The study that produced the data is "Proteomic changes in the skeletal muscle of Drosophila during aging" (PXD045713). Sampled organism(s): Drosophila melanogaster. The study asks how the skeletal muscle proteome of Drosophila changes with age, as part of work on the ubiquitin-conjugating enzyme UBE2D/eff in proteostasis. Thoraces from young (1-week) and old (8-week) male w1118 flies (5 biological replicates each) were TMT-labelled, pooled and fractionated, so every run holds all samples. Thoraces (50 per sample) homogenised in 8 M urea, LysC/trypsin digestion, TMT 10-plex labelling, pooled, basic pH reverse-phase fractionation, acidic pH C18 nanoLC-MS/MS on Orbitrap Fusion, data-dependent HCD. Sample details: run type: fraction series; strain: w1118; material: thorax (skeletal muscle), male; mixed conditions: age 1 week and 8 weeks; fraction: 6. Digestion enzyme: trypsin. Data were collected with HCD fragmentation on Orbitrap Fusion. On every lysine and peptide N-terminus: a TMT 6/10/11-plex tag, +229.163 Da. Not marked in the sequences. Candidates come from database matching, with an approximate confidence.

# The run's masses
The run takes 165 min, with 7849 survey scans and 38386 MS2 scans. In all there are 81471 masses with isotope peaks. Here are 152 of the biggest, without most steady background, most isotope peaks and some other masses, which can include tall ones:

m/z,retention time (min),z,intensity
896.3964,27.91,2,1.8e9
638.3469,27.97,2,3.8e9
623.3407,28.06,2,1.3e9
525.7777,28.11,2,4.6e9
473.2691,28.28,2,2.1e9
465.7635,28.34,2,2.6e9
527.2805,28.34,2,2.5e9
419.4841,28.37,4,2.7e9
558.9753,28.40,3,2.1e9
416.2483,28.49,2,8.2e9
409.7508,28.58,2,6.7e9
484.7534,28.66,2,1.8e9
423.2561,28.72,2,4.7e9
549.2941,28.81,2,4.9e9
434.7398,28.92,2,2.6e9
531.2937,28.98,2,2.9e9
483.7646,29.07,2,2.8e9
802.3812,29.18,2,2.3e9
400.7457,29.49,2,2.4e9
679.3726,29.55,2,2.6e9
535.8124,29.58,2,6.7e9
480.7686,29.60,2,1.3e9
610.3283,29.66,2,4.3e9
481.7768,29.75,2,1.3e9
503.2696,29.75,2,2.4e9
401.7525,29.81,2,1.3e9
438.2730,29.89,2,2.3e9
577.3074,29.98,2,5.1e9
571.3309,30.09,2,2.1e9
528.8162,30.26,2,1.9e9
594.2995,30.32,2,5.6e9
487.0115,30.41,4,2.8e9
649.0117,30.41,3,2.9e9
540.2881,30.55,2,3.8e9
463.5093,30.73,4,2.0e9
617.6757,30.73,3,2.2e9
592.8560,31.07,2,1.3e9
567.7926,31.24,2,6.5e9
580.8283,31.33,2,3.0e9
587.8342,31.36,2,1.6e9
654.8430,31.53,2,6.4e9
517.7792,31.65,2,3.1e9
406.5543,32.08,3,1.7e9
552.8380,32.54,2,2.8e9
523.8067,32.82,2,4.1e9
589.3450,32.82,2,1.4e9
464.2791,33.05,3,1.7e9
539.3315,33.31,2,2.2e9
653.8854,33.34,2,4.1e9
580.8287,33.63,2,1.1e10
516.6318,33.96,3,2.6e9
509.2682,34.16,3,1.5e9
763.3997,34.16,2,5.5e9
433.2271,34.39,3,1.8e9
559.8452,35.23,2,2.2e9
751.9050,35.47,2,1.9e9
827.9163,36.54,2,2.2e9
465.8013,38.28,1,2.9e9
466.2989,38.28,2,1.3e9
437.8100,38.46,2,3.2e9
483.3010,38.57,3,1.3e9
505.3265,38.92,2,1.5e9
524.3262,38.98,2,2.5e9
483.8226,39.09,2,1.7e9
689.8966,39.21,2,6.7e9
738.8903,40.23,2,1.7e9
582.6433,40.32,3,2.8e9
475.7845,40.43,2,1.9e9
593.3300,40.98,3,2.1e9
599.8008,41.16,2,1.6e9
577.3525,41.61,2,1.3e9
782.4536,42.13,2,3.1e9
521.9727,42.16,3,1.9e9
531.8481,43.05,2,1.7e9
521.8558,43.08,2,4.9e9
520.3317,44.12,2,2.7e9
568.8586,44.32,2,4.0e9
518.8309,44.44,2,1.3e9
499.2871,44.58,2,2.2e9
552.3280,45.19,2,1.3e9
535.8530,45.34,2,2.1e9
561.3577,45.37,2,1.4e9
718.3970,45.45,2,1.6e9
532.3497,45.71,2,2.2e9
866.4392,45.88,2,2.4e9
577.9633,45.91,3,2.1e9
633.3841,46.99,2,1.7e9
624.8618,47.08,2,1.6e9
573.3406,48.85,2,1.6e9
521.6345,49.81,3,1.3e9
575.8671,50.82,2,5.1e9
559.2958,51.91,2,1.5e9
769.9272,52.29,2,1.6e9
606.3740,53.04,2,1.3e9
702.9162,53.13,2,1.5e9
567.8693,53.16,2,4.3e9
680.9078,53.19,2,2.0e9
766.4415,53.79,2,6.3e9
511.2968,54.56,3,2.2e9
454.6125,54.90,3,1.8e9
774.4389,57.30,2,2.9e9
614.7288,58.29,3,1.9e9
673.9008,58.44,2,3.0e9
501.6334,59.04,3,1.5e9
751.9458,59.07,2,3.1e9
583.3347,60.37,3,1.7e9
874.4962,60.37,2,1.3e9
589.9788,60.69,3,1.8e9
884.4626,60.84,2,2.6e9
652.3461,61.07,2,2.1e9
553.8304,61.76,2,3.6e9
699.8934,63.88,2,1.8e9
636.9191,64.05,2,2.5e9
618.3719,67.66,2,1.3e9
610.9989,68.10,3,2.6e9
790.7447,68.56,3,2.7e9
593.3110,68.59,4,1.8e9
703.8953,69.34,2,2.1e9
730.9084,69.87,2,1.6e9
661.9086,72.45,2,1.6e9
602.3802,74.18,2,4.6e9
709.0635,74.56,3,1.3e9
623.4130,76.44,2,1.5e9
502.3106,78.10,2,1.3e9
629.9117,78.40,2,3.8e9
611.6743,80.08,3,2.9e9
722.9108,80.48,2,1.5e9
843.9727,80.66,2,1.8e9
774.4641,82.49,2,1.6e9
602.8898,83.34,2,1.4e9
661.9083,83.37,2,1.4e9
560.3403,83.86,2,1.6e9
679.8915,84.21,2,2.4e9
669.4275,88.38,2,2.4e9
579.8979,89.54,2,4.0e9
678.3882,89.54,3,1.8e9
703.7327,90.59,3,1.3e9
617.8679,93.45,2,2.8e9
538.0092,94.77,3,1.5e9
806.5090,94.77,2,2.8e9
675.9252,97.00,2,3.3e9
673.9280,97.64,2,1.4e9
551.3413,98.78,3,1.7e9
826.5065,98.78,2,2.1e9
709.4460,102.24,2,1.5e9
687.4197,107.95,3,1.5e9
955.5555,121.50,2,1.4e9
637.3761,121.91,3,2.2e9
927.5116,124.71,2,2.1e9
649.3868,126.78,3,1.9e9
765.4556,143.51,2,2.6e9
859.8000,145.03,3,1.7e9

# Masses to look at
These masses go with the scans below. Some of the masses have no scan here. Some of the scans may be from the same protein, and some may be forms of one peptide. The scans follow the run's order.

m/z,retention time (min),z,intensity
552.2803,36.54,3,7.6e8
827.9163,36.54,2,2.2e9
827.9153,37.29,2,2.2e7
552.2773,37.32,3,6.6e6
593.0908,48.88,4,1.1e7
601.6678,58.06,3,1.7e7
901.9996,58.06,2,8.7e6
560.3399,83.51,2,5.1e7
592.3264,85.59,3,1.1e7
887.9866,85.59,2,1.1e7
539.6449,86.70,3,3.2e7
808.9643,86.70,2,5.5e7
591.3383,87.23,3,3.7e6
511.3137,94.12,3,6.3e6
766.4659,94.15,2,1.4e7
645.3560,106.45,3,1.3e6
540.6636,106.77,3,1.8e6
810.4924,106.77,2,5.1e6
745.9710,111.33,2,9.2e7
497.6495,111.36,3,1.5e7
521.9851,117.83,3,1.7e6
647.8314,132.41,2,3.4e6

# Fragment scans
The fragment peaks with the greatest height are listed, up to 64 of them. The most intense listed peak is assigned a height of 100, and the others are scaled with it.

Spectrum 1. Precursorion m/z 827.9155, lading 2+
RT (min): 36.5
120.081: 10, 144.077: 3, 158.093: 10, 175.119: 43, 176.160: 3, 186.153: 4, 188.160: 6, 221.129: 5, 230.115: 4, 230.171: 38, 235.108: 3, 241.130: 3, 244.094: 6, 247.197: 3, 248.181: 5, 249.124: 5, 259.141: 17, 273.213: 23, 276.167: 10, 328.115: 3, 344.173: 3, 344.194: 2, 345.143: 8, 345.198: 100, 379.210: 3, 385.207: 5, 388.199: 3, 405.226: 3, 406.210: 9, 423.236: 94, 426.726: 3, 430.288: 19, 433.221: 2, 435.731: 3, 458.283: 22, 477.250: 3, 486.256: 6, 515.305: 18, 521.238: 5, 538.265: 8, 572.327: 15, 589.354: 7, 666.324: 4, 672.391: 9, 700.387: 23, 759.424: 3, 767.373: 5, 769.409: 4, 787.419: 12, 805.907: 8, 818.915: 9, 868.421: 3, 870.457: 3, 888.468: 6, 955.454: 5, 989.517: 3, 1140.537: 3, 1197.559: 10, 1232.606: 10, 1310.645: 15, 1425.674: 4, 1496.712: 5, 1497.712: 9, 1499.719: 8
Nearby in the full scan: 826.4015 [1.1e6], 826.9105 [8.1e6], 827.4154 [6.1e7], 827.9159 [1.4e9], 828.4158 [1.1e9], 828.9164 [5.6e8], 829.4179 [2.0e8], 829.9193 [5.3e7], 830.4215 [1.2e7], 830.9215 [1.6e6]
Possible peptides:
1. DLGGQSTTQDFTR (confidence 99%)
Source protein: Isocitric dehydrogenase subunit beta (Idh3b, Q9VD58)
Peak assignments:
120.08  F immonium
158.09  y1-17
175.12  y1
221.13  internal FT-28
230.12  internal TQ
230.17  whole tag
244.09  internal QD
249.12  internal FT
259.14  y2-17
276.17  y2
345.14  internal TQD
345.20  b1
405.23  y3-18
406.21  y3-17
423.24  y3
430.29  a2
458.28  b2
515.31  b3
521.24  y4-17
538.27  y4
572.33  b4
666.32  y5
672.39  a5
700.39  b5
759.42  a6
767.37  y6
769.41  b6-18
787.42  b6
818.92  p-18(2+)
868.42  y7
870.46  b7-18
888.47  b7
955.45  y8
989.52  b8
1140.54  y10
1197.56  y11
1232.61  b10
1310.65  y12

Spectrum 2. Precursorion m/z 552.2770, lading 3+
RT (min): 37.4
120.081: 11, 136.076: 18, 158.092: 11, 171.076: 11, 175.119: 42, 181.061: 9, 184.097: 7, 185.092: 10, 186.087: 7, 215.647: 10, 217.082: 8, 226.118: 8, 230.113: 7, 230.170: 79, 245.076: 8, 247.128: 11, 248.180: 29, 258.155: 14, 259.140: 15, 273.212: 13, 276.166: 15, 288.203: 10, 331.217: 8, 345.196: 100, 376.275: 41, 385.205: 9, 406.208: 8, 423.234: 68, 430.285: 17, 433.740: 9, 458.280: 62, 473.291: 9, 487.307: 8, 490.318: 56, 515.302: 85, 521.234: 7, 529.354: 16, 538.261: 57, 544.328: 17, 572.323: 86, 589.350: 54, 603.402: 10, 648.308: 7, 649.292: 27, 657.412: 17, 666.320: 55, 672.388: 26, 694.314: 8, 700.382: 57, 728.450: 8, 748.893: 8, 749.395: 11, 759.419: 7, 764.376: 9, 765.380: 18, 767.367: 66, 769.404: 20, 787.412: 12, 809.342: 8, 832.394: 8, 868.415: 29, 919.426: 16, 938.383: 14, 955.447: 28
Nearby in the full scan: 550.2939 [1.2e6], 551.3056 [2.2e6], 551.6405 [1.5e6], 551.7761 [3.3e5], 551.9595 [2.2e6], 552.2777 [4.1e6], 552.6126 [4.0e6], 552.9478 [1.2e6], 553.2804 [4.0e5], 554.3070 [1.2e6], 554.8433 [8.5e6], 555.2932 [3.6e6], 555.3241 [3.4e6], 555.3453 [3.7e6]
The same neutral mass as scan 1, at another charge. Recurring here: that scan's y1, y2, y3, y4, y5, y6, y7 and y8.
Possible peptides:
1. DLGGQSTTQDFTR (confidence 99%)
Source protein: Isocitric dehydrogenase subunit beta (Idh3b, Q9VD58)
Peak assignments:
120.08  F immonium
158.09  y1-17
175.12  y1
186.09  internal GQ
230.11  internal TQ
230.17  whole tag
258.16  y2-18
259.14  y2-17
276.17  y2
345.20  b1
406.21  y3-17
423.23  y3
430.29  a2
458.28  b2
487.31  a3
515.30  b3
521.23  y4-17
538.26  y4
544.33  a4
572.32  b4
648.31  y5-18
649.29  y5-17
666.32  y5
672.39  a5
700.38  b5
759.42  a6
767.37  y6
769.40  b6-18
787.41  b6
868.42  y7
955.45  y8

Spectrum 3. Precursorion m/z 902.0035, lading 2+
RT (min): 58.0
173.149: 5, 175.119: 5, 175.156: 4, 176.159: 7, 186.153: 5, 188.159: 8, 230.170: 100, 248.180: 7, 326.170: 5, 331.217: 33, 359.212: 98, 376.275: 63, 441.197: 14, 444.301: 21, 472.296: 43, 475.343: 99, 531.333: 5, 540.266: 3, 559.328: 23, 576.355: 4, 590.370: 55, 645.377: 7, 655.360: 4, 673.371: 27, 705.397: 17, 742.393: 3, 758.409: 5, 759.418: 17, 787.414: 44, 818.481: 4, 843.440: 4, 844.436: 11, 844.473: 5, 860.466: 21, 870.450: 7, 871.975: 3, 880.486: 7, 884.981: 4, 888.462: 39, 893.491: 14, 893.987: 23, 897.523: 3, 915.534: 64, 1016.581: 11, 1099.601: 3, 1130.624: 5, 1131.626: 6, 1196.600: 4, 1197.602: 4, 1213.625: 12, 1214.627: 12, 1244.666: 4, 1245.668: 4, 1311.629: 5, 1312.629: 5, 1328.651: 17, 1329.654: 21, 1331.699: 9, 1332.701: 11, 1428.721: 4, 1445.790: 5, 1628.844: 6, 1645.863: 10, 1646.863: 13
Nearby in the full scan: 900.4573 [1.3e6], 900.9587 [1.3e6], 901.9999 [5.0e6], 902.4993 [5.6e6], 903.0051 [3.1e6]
Possible peptides:
1. EISNNTPLDDVK (confidence 90%)
Source protein: La-related protein Larp4B (Larp4B, Q9I7T7)
Peak assignments:
230.17  whole tag
326.17  internal PLD
331.22  a1
359.21  b1
376.28  y1
441.20  internal PLDD
444.30  a2
472.30  b2
475.34  y2
531.33  a3
540.27  internal PLDDV
559.33  b3
590.37  y3
645.38  a4
655.36  b4-18
673.37  b4
705.40  y4
759.42  a5
787.41  b5
818.48  y5
860.47  a6
870.45  b6-18
888.46  b6
893.49  p-17(2+)
893.99  p-17(2+) 13C
897.52  y6-18
915.53  y6
1016.58  y7
1130.62  y8
1131.63  y8 13C
1196.60  b9-17
1197.60  b9-17 13C
1213.63  b9
1214.63  b9 13C
1244.67  y9
1245.67  y9 13C
1311.63  b10-17
1312.63  b10-17 13C
1328.65  b10
1329.65  b10 13C
1331.70  y10
1332.70  y10 13C

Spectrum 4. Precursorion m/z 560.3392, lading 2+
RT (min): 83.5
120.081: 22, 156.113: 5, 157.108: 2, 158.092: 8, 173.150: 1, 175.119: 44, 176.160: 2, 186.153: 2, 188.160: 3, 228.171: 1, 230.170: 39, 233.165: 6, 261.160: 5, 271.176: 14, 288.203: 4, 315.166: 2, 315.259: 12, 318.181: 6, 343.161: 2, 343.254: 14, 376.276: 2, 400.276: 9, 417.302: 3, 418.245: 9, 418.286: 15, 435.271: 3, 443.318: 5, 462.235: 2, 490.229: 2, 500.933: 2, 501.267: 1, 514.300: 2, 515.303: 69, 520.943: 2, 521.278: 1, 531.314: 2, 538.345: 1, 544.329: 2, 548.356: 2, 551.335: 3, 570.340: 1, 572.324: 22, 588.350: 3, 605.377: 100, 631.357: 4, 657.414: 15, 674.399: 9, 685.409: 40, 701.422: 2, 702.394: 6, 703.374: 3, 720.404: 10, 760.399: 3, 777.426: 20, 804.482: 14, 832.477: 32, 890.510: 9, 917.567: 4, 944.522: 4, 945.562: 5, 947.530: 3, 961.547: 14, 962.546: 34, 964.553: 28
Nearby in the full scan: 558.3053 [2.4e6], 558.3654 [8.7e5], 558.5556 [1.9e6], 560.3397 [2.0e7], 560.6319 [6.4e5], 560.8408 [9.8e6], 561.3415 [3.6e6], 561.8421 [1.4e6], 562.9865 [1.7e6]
Possible peptides:
1. LGDGLFLR (confidence 99%)
Source protein: Isocitric dehydrogenase subunit beta (Idh3b, Q9VD58)
Peak assignments:
120.08  F immonium
157.11  y1-18
158.09  y1-17
175.12  y1
230.17  whole tag
233.17  internal LF-28
261.16  internal LF
271.18  y2-17
288.20  y2
315.26  a1
318.18  internal GLF
343.16  internal GDGL
343.25  b1
400.28  b2
418.25  y3-17
435.27  y3
515.30  b3
544.33  a4
548.36  y4
551.34  p-18(2+)
572.32  b4
588.35  y5-17
605.38  y5
657.41  a5
685.41  b5
702.39  y6-18
703.37  y6-17
720.40  y6
760.40  y7-17
777.43  y7
804.48  a6
832.48  b6
917.57  a7
945.56  b7

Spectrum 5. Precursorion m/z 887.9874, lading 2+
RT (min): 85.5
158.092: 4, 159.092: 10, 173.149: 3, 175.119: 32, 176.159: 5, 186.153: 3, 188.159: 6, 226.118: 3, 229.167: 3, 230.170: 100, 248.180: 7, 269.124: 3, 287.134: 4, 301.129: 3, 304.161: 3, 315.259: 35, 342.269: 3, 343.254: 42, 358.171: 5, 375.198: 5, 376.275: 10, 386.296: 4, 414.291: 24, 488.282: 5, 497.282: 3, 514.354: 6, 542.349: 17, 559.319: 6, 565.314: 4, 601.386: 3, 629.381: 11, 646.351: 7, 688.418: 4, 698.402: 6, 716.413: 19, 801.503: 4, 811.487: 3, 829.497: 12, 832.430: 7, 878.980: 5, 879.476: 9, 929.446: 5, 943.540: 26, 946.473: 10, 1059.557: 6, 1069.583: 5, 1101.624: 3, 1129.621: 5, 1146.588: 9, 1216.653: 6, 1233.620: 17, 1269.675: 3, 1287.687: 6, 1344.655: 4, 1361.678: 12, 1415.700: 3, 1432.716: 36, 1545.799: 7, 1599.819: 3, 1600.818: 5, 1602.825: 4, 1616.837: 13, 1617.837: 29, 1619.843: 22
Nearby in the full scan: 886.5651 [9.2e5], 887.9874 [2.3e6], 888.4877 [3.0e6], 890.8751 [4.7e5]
Possible peptides:
1. IAQSSINWSALAER (confidence 99%)
Source protein: ATP synthase subunit d, mitochondrial (ATPsynD, Q24251)
Peak assignments:
158.09  y1-17
159.09  W immonium
175.12  y1
230.17  whole tag
287.13  y2-17
301.13  internal NW
304.16  y2
315.26  a1
343.25  b1
358.17  y3-17
375.20  y3
386.30  a2
414.29  b2
488.28  y4
514.35  a3
542.35  b3
559.32  y5
601.39  a4
629.38  b4
646.35  y6
688.42  a5
698.40  b5-18
716.41  b5
801.50  a6
811.49  b6-18
829.50  b6
832.43  y7
878.98  p-18(2+)
879.48  p-17(2+)
929.45  y8-17
943.54  b7
946.47  y8
1059.56  y9
1101.62  a8
1129.62  b8
1146.59  y10
1216.65  b9
1233.62  y11
1269.68  b10-18
1287.69  b10
1344.66  y12-17
1361.68  y12
1415.70  y13-17
1432.72  y13

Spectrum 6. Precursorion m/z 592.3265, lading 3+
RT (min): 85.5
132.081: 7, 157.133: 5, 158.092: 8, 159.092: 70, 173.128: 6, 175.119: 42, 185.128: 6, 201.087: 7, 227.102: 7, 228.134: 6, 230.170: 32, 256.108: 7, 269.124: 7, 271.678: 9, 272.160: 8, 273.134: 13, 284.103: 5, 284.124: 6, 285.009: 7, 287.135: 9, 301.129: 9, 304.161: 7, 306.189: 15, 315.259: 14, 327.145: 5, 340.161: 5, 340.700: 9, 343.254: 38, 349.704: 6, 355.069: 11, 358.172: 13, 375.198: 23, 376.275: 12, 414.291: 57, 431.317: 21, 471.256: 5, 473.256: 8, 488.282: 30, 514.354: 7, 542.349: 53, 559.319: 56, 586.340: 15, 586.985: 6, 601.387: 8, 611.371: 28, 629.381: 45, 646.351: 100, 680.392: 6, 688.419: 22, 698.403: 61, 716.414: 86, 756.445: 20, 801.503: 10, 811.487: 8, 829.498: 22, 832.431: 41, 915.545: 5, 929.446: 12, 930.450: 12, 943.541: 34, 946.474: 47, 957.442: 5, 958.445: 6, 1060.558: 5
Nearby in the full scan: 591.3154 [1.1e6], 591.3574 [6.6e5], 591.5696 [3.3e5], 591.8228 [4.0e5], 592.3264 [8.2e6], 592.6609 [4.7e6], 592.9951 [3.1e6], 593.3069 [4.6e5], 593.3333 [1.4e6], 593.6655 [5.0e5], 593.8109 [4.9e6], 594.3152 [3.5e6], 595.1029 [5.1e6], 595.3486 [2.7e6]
Same neutral mass as scan 5, at another charge and at about the same time. The peaks in common include that scan's y1, y2, y3, y4, y5, y6, y7 and y8.
Possible peptides:
1. IAQSSINWSALAER (confidence 99%)
Source protein: ATP synthase subunit d, mitochondrial (ATPsynD, Q24251)
Peak assignments:
157.13  internal AL-28
158.09  y1-17
159.09  W immonium
175.12  y1
185.13  internal AL
201.09  internal AE
228.13  internal IN
230.17  whole tag
272.16  internal SAL
273.13  internal NW-28
287.14  y2-17
301.13  internal NW
304.16  y2
315.26  a1
343.25  b1
358.17  y3-17
375.20  y3
414.29  b2
471.26  y4-17
488.28  y4
514.35  a3
542.35  b3
559.32  y5
601.39  a4
611.37  b4-18
629.38  b4
646.35  y6
688.42  a5
698.40  b5-18
716.41  b5
801.50  a6
811.49  b6-18
829.50  b6
832.43  y7
915.55  a7
929.45  y8-17
930.45  y8-17 13C
943.54  b7
946.47  y8

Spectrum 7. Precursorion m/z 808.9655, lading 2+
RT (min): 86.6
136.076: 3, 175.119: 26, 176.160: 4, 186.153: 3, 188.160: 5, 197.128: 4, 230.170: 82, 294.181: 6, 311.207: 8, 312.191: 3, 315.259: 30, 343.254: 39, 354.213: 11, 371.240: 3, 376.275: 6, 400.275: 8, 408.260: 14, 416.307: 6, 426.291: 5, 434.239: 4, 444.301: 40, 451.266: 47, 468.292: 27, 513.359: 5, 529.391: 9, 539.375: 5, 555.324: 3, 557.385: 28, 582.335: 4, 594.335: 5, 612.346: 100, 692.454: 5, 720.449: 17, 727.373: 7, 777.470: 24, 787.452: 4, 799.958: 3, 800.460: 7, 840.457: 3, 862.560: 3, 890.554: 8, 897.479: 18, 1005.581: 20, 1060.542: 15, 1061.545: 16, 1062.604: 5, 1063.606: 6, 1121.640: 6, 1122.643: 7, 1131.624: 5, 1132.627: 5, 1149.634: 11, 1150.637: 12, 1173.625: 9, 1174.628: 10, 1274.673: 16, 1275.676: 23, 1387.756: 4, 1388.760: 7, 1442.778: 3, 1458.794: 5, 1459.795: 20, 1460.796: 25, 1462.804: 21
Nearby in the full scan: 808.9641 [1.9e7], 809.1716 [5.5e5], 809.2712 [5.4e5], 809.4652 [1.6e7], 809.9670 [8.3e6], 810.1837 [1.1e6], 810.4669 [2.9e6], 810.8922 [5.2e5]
Possible peptides:
1. LTLYGIDGSPPVR (confidence 99%)
Source protein: FI01423p (GstE3, A1ZB68)
Peak assignments:
136.08  Y immonium
175.12  y1
197.13  internal PV
230.17  whole tag
294.18  internal PPV
315.26  a1
343.25  b1
354.21  y3-17
371.24  y3
416.31  a2
426.29  b2-18
444.30  b2
451.27  y4-17
468.29  y4
529.39  a3
539.38  b3-18
555.32  y5
557.39  b3
594.34  y6-18
612.35  y6
692.45  a4
720.45  b4
727.37  y7
777.47  b5
799.96  p-18(2+)
840.46  y8
862.56  a6
890.55  b6
897.48  y9
1005.58  b7
1060.54  y10
1061.55  y10 13C
1062.60  b8
1063.61  b8 13C
1121.64  a9
1122.64  a9 13C
1131.62  b9-18
1132.63  b9-18 13C
1149.63  b9
1150.64  b9 13C
1173.63  y11
1174.63  y11 13C
1274.67  y12
1275.68  y12 13C

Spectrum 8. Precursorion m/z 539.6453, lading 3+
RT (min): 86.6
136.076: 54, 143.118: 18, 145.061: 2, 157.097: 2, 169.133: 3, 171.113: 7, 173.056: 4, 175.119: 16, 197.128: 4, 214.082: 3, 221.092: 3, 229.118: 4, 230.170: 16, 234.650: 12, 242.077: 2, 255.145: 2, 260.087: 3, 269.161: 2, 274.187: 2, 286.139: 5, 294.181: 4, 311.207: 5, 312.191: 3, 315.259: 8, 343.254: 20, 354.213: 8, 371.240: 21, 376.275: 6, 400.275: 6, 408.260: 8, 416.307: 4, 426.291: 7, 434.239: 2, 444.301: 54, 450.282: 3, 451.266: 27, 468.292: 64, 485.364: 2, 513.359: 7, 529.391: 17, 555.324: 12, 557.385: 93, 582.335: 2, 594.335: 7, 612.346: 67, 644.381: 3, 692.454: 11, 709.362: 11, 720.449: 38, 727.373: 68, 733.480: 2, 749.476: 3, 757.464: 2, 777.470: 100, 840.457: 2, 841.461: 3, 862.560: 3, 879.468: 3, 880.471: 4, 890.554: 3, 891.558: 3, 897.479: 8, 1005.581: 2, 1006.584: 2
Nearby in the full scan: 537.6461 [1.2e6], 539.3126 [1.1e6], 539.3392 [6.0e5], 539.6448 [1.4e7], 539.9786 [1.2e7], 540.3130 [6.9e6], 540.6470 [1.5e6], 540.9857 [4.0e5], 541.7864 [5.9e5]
Same neutral mass as scan 7, in a different charge state and at about the same time. Recurring here: that scan's y1, y3, y4, y5, y6, y7, y8 and y9.
Possible peptides:
1. LTLYGIDGSPPVR (confidence 99%)
Source protein: FI01423p (GstE3, A1ZB68)
Peak assignments:
136.08  Y immonium
143.12  internal GI-28
145.06  internal GS
169.13  internal PV-28
171.11  internal GI
173.06  internal DG
175.12  y1
197.13  internal PV
221.09  internal YG
229.12  internal ID
230.17  whole tag
234.65  y4(2+)
242.08  internal DGS-18
260.09  internal DGS
269.16  y5-18(2+)
274.19  y2
286.14  internal GID
294.18  internal PPV
315.26  a1
343.25  b1
354.21  y3-17
371.24  y3
416.31  a2
426.29  b2-18
444.30  b2
450.28  y4-18
451.27  y4-17
468.29  y4
529.39  a3
555.32  y5
557.39  b3
594.34  y6-18
612.35  y6
692.45  a4
709.36  y7-18
720.45  b4
727.37  y7
749.48  a5
777.47  b5
840.46  y8
841.46  y8 13C
862.56  a6
879.47  y9-18
880.47  y9-18 13C
890.55  b6
891.56  b6 13C
897.48  y9
1005.58  b7
1006.58  b7 13C

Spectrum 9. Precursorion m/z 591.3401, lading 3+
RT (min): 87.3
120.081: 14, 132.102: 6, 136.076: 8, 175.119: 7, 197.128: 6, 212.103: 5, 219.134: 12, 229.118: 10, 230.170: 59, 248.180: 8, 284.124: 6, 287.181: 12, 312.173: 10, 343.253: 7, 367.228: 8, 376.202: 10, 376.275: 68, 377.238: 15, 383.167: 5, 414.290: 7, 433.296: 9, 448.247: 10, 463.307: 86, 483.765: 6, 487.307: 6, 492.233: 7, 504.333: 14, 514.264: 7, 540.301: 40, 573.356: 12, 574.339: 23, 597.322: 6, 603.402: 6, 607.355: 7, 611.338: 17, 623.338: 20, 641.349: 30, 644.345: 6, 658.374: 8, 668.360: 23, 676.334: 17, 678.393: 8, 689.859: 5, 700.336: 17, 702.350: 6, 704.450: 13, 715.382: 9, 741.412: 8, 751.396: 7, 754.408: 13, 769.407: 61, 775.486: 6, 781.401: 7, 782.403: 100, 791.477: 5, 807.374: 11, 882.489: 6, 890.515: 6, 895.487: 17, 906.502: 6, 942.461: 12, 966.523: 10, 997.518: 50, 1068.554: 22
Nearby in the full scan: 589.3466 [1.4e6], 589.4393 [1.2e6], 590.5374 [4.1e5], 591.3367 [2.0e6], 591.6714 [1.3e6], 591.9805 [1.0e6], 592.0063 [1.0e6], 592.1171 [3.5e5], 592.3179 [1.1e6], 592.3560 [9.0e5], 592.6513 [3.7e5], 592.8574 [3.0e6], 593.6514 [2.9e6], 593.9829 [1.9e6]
Possible peptides:
1. FYTQLDALQSK (confidence 99%)
Source protein: PAN2-PAN3 deadenylation complex subunit PAN3 (PAN3, Q95RR8)
Peak assignments:
120.08  F immonium
136.08  Y immonium
229.12  internal LD
230.17  whole tag
287.18  y3-18(2+)
376.28  y1
377.24  b1
463.31  y2
540.30  b2
573.36  y3-18
574.34  y3-17
623.34  b3-18
641.35  b3
704.45  y4
741.41  a4
751.40  b4-18
769.41  b4
775.49  y5
882.49  b5
890.52  y6
997.52  b6
1068.55  b7

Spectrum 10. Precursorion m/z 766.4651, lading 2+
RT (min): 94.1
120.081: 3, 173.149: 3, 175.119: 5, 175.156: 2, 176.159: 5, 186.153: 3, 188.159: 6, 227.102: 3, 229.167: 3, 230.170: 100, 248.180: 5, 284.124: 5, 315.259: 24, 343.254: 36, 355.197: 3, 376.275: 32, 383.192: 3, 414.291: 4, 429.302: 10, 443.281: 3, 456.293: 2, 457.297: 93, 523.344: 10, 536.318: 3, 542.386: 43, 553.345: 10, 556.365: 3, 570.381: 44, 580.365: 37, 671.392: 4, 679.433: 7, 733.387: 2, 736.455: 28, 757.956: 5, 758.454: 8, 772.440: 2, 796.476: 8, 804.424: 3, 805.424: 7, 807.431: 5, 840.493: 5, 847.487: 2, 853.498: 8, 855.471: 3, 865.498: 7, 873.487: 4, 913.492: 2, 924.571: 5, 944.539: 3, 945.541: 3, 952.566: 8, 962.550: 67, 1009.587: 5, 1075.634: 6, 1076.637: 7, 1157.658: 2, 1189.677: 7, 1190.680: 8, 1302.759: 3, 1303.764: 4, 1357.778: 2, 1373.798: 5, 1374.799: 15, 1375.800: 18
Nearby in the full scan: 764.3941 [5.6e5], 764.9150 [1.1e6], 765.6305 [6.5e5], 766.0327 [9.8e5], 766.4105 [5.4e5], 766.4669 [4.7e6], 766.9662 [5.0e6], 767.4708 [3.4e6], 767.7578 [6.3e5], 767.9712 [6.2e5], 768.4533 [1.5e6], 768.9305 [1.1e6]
Possible peptides:
1. LNLPEGVGFK (confidence 99%)
Source protein: Peptidylglycine alpha-hydroxylating monooxygenase (Phm, O01404)
Peak assignments:
120.08  F immonium
227.10  internal PE
230.17  whole tag
284.12  internal PEG
315.26  a1
343.25  b1
376.28  y1
383.19  internal PEGV
429.30  a2
457.30  b2
523.34  y2
542.39  a3
570.38  b3
580.37  y3
679.43  y4
736.46  y5
757.96  p-17(2+)
758.45  p-17(2+) 13C
796.48  b5
847.49  y6-18
853.50  b6
865.50  y6
924.57  a7
944.54  y7-18
945.54  y7-18 13C
952.57  b7
962.55  y7
1009.59  b8
1075.63  y8
1076.64  y8 13C
1189.68  y9
1190.68  y9 13C

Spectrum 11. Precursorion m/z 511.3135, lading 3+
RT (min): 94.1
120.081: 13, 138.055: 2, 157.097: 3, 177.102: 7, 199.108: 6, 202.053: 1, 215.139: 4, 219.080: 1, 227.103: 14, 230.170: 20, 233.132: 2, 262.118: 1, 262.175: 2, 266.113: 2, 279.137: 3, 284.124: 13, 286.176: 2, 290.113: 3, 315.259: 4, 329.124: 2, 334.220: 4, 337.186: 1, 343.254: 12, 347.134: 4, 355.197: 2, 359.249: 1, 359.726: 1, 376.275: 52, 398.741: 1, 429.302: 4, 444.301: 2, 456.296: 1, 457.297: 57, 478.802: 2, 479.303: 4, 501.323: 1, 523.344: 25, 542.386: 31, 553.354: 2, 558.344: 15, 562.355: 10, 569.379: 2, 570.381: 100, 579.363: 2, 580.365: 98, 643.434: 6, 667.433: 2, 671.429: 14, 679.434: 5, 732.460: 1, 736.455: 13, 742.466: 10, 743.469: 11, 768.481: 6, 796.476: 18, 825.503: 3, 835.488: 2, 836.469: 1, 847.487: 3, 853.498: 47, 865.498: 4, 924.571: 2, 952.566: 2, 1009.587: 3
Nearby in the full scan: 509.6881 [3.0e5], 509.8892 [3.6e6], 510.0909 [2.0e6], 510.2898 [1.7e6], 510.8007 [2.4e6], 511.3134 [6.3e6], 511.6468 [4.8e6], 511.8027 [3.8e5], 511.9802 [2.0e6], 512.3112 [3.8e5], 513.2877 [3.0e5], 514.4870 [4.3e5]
Same neutral mass as scan 10, at another charge and at about the same time. Shared peaks include scan 10's b7, b8, y1, y2, y3, y4, y5 and y6.
Possible peptides:
1. LNLPEGVGFK (confidence 99%)
Source protein: Peptidylglycine alpha-hydroxylating monooxygenase (Phm, O01404)
Peak assignments:
120.08  F immonium
157.10  internal GV
199.11  internal PE-28
227.10  internal PE
230.17  whole tag
262.18  y2(2+)
266.11  internal PEG-18
284.12  internal PEG
315.26  a1
343.25  b1
359.25  y1-17
376.28  y1
429.30  a2
457.30  b2
523.34  y2
542.39  a3
553.35  b3-17
562.36  y3-18
570.38  b3
580.37  y3
667.43  b4
679.43  y4
736.46  y5
768.48  a5
796.48  b5
825.50  a6
835.49  b6-18
836.47  b6-17
847.49  y6-18
853.50  b6
865.50  y6
924.57  a7
952.57  b7
1009.59  b8

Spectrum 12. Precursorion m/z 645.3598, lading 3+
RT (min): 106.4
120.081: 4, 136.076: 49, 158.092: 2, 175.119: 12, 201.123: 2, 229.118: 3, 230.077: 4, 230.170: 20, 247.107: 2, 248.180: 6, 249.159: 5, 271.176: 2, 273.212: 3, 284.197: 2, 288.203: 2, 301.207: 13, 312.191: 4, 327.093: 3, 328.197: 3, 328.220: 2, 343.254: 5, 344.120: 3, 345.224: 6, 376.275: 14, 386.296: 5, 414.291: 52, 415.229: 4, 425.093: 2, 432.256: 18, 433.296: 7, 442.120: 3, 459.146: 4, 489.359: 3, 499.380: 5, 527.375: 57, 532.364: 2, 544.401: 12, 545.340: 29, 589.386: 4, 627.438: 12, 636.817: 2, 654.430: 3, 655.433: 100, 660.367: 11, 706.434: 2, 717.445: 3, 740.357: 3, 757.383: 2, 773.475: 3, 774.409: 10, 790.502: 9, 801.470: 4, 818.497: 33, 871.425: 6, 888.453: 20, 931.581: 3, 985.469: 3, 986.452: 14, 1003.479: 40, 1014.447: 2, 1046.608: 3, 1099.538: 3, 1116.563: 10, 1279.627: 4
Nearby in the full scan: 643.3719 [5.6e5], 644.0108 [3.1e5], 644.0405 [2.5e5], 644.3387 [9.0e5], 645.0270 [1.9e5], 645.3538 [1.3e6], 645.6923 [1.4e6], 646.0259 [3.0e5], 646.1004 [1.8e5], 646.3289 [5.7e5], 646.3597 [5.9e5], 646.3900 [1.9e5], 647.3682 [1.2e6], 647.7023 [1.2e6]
Possible peptides:
1. ALLQYIDNNDISGLR (confidence 90%)
Source protein: Ankyrin repeat-rich membrane spanning, isoform P (Arms, Q9W2I0)
Peak assignments:
136.08  Y immonium
158.09  y1-17
175.12  y1
201.12  internal IS
229.12  internal ID
230.08  internal DN
230.17  whole tag
271.18  y2-17
273.21  a1
288.20  y2
301.21  b1
328.20  y3-17
344.12  internal DNN
345.22  y3
386.30  a2
414.29  b2
415.23  y4-17
432.26  y4
459.15  internal DNND
499.38  a3
527.38  b3
545.34  y5
627.44  a4
655.43  b4
660.37  y6
757.38  y7-17
774.41  y7
790.50  a5
801.47  b5-17
818.50  b5
871.43  y8-17
888.45  y8
931.58  b6
985.47  y9-18
986.45  y9-17
1003.48  y9
1046.61  b7
1099.54  y10-17
1116.56  y10
1279.63  y11

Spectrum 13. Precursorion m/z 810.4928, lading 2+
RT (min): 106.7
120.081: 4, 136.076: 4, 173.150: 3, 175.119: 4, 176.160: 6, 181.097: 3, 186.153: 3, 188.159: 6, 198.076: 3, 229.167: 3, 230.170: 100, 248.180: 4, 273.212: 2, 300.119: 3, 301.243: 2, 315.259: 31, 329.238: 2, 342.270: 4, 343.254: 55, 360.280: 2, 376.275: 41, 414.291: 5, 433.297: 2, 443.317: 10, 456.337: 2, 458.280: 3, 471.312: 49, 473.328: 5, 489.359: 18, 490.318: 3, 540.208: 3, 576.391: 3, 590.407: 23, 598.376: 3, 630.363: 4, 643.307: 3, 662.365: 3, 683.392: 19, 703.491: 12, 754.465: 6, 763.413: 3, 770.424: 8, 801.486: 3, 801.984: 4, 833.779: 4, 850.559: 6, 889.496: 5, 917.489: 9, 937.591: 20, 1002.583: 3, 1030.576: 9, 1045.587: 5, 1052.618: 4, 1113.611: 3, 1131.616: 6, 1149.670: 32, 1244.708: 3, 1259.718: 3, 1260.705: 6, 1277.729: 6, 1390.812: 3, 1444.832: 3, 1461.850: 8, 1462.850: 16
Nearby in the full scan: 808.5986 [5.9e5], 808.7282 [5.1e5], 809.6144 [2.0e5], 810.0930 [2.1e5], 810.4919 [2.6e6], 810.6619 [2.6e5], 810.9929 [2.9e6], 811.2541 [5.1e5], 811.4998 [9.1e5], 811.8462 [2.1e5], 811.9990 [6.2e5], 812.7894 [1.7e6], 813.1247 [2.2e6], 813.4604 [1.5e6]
Possible peptides:
1. IQPDSFLTLK (confidence 99%)
Source protein: Gp150, isoform D (Gp150, Q8MLT4)
Peak assignments:
120.08  F immonium
230.17  whole tag
300.12  internal PDS
315.26  a1
343.25  b1
376.28  y1
443.32  a2
471.31  b2
489.36  y2
590.41  y3
630.36  y9-18(2+)
683.39  b4
703.49  y4
770.42  b5
801.49  p-18(2+)
801.98  p-17(2+)
850.56  y5
889.50  a6
917.49  b6
937.59  y6
1002.58  a7
1030.58  b7
1052.62  y7
1113.61  b8-18
1131.62  b8
1149.67  y8
1244.71  b9
1259.72  y9-18
1260.71  y9-17
1277.73  y9

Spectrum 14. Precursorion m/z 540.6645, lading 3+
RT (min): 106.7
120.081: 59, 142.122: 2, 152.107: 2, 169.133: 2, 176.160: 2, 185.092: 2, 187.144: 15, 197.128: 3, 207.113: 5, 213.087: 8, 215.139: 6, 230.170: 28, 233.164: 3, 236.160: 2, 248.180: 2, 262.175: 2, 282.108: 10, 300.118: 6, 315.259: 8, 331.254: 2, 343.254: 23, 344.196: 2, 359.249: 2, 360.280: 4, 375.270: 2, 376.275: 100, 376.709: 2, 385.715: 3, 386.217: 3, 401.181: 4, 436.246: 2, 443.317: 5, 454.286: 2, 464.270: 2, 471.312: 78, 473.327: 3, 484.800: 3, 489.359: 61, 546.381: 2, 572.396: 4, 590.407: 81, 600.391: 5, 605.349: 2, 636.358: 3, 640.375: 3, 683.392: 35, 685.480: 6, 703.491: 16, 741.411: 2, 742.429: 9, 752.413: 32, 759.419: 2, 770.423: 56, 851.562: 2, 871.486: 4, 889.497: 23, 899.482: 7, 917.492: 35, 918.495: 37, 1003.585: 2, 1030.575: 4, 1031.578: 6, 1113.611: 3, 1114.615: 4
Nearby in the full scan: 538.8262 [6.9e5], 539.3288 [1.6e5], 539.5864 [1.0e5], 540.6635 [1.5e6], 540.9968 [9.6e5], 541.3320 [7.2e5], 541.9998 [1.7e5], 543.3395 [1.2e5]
Same neutral mass as scan 13, at another charge and at about the same time. Recurring here: that scan's b4, b5, b6, b7, y1, y2, y3 and y4.
Possible peptides:
1. IQPDSFLTLK (confidence 99%)
Source protein: Gp150, isoform D (Gp150, Q8MLT4)
Peak assignments:
120.08  F immonium
185.09  internal PD-28
187.14  internal LT-28
197.13  internal LT-18
213.09  internal PD
215.14  internal LT
230.17  whole tag
282.11  internal PDS-18
300.12  internal PDS
315.26  a1
343.25  b1
359.25  y1-17
376.28  y1
443.32  a2
454.29  b2-17
471.31  b2
489.36  y2
572.40  y3-18
590.41  y3
683.39  b4
685.48  y4-18
703.49  y4
742.43  a5
752.41  b5-18
770.42  b5
889.50  a6
899.48  b6-18
917.49  b6
918.50  b6 13C
1030.58  b7
1113.61  b8-18

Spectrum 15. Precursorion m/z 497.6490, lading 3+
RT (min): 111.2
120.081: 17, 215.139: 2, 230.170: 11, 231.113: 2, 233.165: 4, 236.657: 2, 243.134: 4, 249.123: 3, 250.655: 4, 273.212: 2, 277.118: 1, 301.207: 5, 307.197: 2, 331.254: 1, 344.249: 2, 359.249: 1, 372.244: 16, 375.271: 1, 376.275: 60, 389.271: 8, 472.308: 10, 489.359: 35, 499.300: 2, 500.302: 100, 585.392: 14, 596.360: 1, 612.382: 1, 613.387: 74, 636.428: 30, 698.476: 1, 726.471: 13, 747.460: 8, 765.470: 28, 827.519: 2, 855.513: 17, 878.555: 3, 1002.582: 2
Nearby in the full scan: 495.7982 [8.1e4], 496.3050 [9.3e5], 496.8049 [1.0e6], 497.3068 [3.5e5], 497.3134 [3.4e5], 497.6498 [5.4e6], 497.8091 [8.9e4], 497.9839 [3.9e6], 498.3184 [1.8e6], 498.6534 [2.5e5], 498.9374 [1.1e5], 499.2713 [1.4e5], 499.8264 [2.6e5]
Possible peptides:
1. AAQIIEFIK (confidence 99%)
Source protein: FI01423p (GstE3, A1ZB68)
Peak assignments:
120.08  F immonium
215.14  internal IE-28
230.17  whole tag
243.13  internal IE
249.12  internal EF-28
273.21  a1
277.12  internal EF
301.21  b1
344.25  a2
359.25  y1-17
372.24  b2
376.28  y1
472.31  a3
489.36  y2
500.30  b3
585.39  a4
596.36  b4-17
613.39  b4
636.43  y3
698.48  a5
726.47  b5
747.46  y4-18
765.47  y4
827.52  a6
855.51  b6
878.56  y5
1002.58  b7

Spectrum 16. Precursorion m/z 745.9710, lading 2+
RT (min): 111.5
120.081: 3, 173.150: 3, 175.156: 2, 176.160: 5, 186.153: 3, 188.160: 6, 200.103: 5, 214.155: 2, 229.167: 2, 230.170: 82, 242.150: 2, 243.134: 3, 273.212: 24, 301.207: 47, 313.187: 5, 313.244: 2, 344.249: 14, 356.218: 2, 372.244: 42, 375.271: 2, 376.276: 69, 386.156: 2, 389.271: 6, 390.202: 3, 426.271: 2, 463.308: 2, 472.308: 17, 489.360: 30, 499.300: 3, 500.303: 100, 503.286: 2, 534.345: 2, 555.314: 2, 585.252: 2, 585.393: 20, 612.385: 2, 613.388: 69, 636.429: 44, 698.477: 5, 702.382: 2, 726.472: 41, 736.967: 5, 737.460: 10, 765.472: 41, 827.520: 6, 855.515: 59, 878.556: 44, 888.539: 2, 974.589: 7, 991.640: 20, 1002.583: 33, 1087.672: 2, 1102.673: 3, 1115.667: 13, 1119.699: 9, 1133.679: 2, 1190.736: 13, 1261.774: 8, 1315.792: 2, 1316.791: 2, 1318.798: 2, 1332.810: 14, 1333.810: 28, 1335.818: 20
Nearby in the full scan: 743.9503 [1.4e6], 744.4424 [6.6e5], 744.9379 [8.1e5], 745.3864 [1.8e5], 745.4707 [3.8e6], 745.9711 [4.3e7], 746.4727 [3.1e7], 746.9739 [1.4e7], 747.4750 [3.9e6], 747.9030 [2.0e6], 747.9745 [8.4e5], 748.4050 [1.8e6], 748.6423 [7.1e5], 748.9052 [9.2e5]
Same neutral mass as scan 15, in a different charge state and at about the same time. Recurring here: scan 15's b5, b6, b7, y1, y2, y3, y4 and y5.
Possible peptides:
1. AAQIIEFIK (confidence 99%)
Source protein: FI01423p (GstE3, A1ZB68)
Peak assignments:
120.08  F immonium
200.10  internal AQ
214.16  internal QI-28
230.17  whole tag
242.15  internal QI
243.13  internal IE
273.21  a1
301.21  b1
313.19  internal AQI
344.25  a2
356.22  internal IIE
372.24  b2
376.28  y1
390.20  internal IEF
426.27  internal AQII
472.31  a3
489.36  y2
500.30  b3
503.29  internal IIEF
585.39  a4
613.39  b4
636.43  y3
698.48  a5
726.47  b5
736.97  p-18(2+)
737.46  p-17(2+)
765.47  y4
827.52  a6
855.52  b6
878.56  y5
974.59  a7
991.64  y6
1002.58  b7
1087.67  a8
1102.67  y7-17
1115.67  b8
1119.70  y7
1190.74  y8

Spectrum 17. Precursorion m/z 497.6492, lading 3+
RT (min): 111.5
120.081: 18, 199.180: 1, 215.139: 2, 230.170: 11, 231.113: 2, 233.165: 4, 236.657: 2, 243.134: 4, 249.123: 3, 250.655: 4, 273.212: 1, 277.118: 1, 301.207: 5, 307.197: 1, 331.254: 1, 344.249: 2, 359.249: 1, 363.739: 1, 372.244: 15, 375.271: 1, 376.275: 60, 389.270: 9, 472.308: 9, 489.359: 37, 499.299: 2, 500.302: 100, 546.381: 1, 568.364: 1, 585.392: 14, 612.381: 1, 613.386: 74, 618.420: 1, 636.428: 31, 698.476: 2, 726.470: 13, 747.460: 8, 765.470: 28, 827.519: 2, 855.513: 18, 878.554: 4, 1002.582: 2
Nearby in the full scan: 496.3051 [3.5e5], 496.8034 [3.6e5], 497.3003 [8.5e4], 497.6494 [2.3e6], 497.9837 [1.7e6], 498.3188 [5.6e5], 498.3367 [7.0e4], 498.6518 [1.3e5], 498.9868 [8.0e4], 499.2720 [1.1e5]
The same precursor as scan 15 and at about the same time. The peaks in common include that scan's b5, b6, b7, y1, y2, y3, y4 and y5.
Possible peptides:
1. AAQIIEFIK (confidence 99%)
Source protein: FI01423p (GstE3, A1ZB68)
Peak assignments:
120.08  F immonium
215.14  internal IE-28
230.17  whole tag
243.13  internal IE
249.12  internal EF-28
273.21  a1
277.12  internal EF
301.21  b1
344.25  a2
359.25  y1-17
372.24  b2
376.28  y1
472.31  a3
489.36  y2
500.30  b3
585.39  a4
613.39  b4
618.42  y3-18
636.43  y3
698.48  a5
726.47  b5
747.46  y4-18
765.47  y4
827.52  a6
855.51  b6
878.55  y5
1002.58  b7

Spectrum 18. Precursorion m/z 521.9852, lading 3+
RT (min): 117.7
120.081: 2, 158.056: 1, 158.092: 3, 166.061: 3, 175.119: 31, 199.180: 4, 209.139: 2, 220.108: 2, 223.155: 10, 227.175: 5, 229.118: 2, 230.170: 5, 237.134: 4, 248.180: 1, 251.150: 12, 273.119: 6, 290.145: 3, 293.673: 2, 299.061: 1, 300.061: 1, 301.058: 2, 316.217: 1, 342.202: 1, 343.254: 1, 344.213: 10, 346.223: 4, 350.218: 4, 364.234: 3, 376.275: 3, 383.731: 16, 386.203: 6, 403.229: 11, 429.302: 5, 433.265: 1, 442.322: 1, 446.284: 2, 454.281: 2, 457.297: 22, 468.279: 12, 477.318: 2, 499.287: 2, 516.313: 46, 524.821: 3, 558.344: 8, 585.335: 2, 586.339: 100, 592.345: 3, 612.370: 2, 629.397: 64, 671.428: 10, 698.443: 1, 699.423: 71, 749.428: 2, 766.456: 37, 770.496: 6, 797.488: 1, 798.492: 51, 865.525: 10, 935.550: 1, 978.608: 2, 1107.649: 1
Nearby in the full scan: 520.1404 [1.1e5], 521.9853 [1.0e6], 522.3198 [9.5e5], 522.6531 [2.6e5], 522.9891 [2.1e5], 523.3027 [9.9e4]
Possible peptides:
1. NLEIVHLLLDR (confidence 99%)
Source protein: Ankyrin repeat-rich membrane spanning, isoform P (Arms, Q9W2I0)
Peak assignments:
158.09  y1-17
175.12  y1
199.18  internal LL-28
209.14  internal VH-28
223.16  internal HL-28
227.18  internal LL
229.12  internal LD
230.17  whole tag
237.13  internal VH
251.15  internal HL
273.12  y2-17
290.15  y2
316.22  a1
342.20  internal EIV
344.21  b1
350.22  internal IVH
364.23  internal HLL
383.73  y6(2+)
386.20  y3-17
403.23  y3
429.30  a2
433.27  y7(2+)
457.30  b2
468.28  b6(2+)
477.32  internal HLLL
499.29  y4-17
516.31  y4
524.82  b7(2+)
558.34  a3
586.34  b3
612.37  y5-17
629.40  y5
671.43  a4
699.42  b4
749.43  y6-17
766.46  y6
770.50  a5
798.49  b5
865.53  y7
935.55  b6
978.61  y8
1107.65  y9

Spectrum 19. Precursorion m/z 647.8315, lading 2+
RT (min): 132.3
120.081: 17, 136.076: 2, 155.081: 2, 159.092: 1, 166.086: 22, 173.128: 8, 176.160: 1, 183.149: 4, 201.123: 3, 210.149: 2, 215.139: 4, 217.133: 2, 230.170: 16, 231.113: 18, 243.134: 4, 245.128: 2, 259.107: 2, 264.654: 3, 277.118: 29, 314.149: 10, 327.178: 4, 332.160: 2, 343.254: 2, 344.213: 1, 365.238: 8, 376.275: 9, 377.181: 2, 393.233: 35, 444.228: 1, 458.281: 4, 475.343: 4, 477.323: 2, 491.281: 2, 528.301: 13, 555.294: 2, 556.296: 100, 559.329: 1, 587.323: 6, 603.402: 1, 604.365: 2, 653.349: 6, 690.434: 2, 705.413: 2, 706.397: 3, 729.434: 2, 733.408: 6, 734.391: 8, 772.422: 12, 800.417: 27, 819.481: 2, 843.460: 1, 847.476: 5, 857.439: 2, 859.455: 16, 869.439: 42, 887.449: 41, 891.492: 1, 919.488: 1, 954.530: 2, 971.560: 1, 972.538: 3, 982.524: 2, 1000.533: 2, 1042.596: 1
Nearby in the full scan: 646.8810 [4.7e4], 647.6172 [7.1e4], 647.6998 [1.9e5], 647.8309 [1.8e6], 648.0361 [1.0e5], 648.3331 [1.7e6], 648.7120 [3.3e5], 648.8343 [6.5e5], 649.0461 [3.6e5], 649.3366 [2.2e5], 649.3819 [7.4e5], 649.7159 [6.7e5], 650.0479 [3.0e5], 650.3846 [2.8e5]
Possible peptides:
1. YYPFSIEF (confidence 99%)
Source protein: RH46018p (Ar2, Q8SXE8)
Peak assignments:
120.08  F immonium
136.08  Y immonium
166.09  y1
173.13  internal SI-28
201.12  internal SI
215.14  internal IE-28
217.13  internal PF-28
230.17  whole tag
243.13  internal IE
245.13  internal PF
277.12  y2-18
314.15  internal PFS-18
332.16  internal PFS
365.24  a1
393.23  b1
528.30  a2
556.30  b2
653.35  b3
772.42  a4
800.42  b4
859.46  a5
869.44  b5-18
887.45  b5
972.54  a6
982.52  b6-18
1000.53  b6

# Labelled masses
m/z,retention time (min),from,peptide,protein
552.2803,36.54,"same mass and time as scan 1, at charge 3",DLGGQSTTQDFTR,Idh3b
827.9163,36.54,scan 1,DLGGQSTTQDFTR,Idh3b
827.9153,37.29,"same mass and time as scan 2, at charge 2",DLGGQSTTQDFTR,Idh3b
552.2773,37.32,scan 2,DLGGQSTTQDFTR,Idh3b
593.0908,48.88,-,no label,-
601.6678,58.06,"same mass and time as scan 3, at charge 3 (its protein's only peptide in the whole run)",EISNNTPLDDVK,Larp4B (rests on one peptide)
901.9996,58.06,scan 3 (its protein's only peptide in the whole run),EISNNTPLDDVK,Larp4B (rests on one peptide)
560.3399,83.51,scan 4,LGDGLFLR,Idh3b
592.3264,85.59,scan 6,IAQSSINWSALAER,ATPsynD
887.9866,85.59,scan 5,IAQSSINWSALAER,ATPsynD
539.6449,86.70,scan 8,LTLYGIDGSPPVR,GstE3
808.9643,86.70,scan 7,LTLYGIDGSPPVR,GstE3
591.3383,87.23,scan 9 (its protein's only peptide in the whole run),FYTQLDALQSK,PAN3 (rests on one peptide)
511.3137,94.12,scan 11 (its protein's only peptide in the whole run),LNLPEGVGFK,Phm (rests on one peptide)
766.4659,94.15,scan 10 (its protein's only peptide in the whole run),LNLPEGVGFK,Phm (rests on one peptide)
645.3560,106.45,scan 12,ALLQYIDNNDISGLR,Arms
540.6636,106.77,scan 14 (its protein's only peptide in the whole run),IQPDSFLTLK,Gp150 (rests on one peptide)
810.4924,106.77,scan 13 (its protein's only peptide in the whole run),IQPDSFLTLK,Gp150 (rests on one peptide)
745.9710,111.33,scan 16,AAQIIEFIK,GstE3
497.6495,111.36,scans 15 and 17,AAQIIEFIK,GstE3
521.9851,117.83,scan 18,NLEIVHLLLDR,Arms
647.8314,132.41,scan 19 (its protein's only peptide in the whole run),YYPFSIEF,Ar2 (rests on one peptide)

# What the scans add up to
- Scans 1, 2 and 4: 2 peptides of Isocitric dehydrogenase subunit beta (Idh3b, Q9VD58). These scans cover residues 213-220 and 351-363 of its 370 residues.
- Scans 7, 8, 15, 16 and 17: 2 peptides of FI01423p (GstE3, A1ZB68). These scans cover residues 4-16 and 205-213 of its 220 residues.
- Scans 12 and 18: 2 peptides of Ankyrin repeat-rich membrane spanning, isoform P (Arms, Q9W2I0). These scans cover residues 172-186 and 512-522 of its 1642 residues.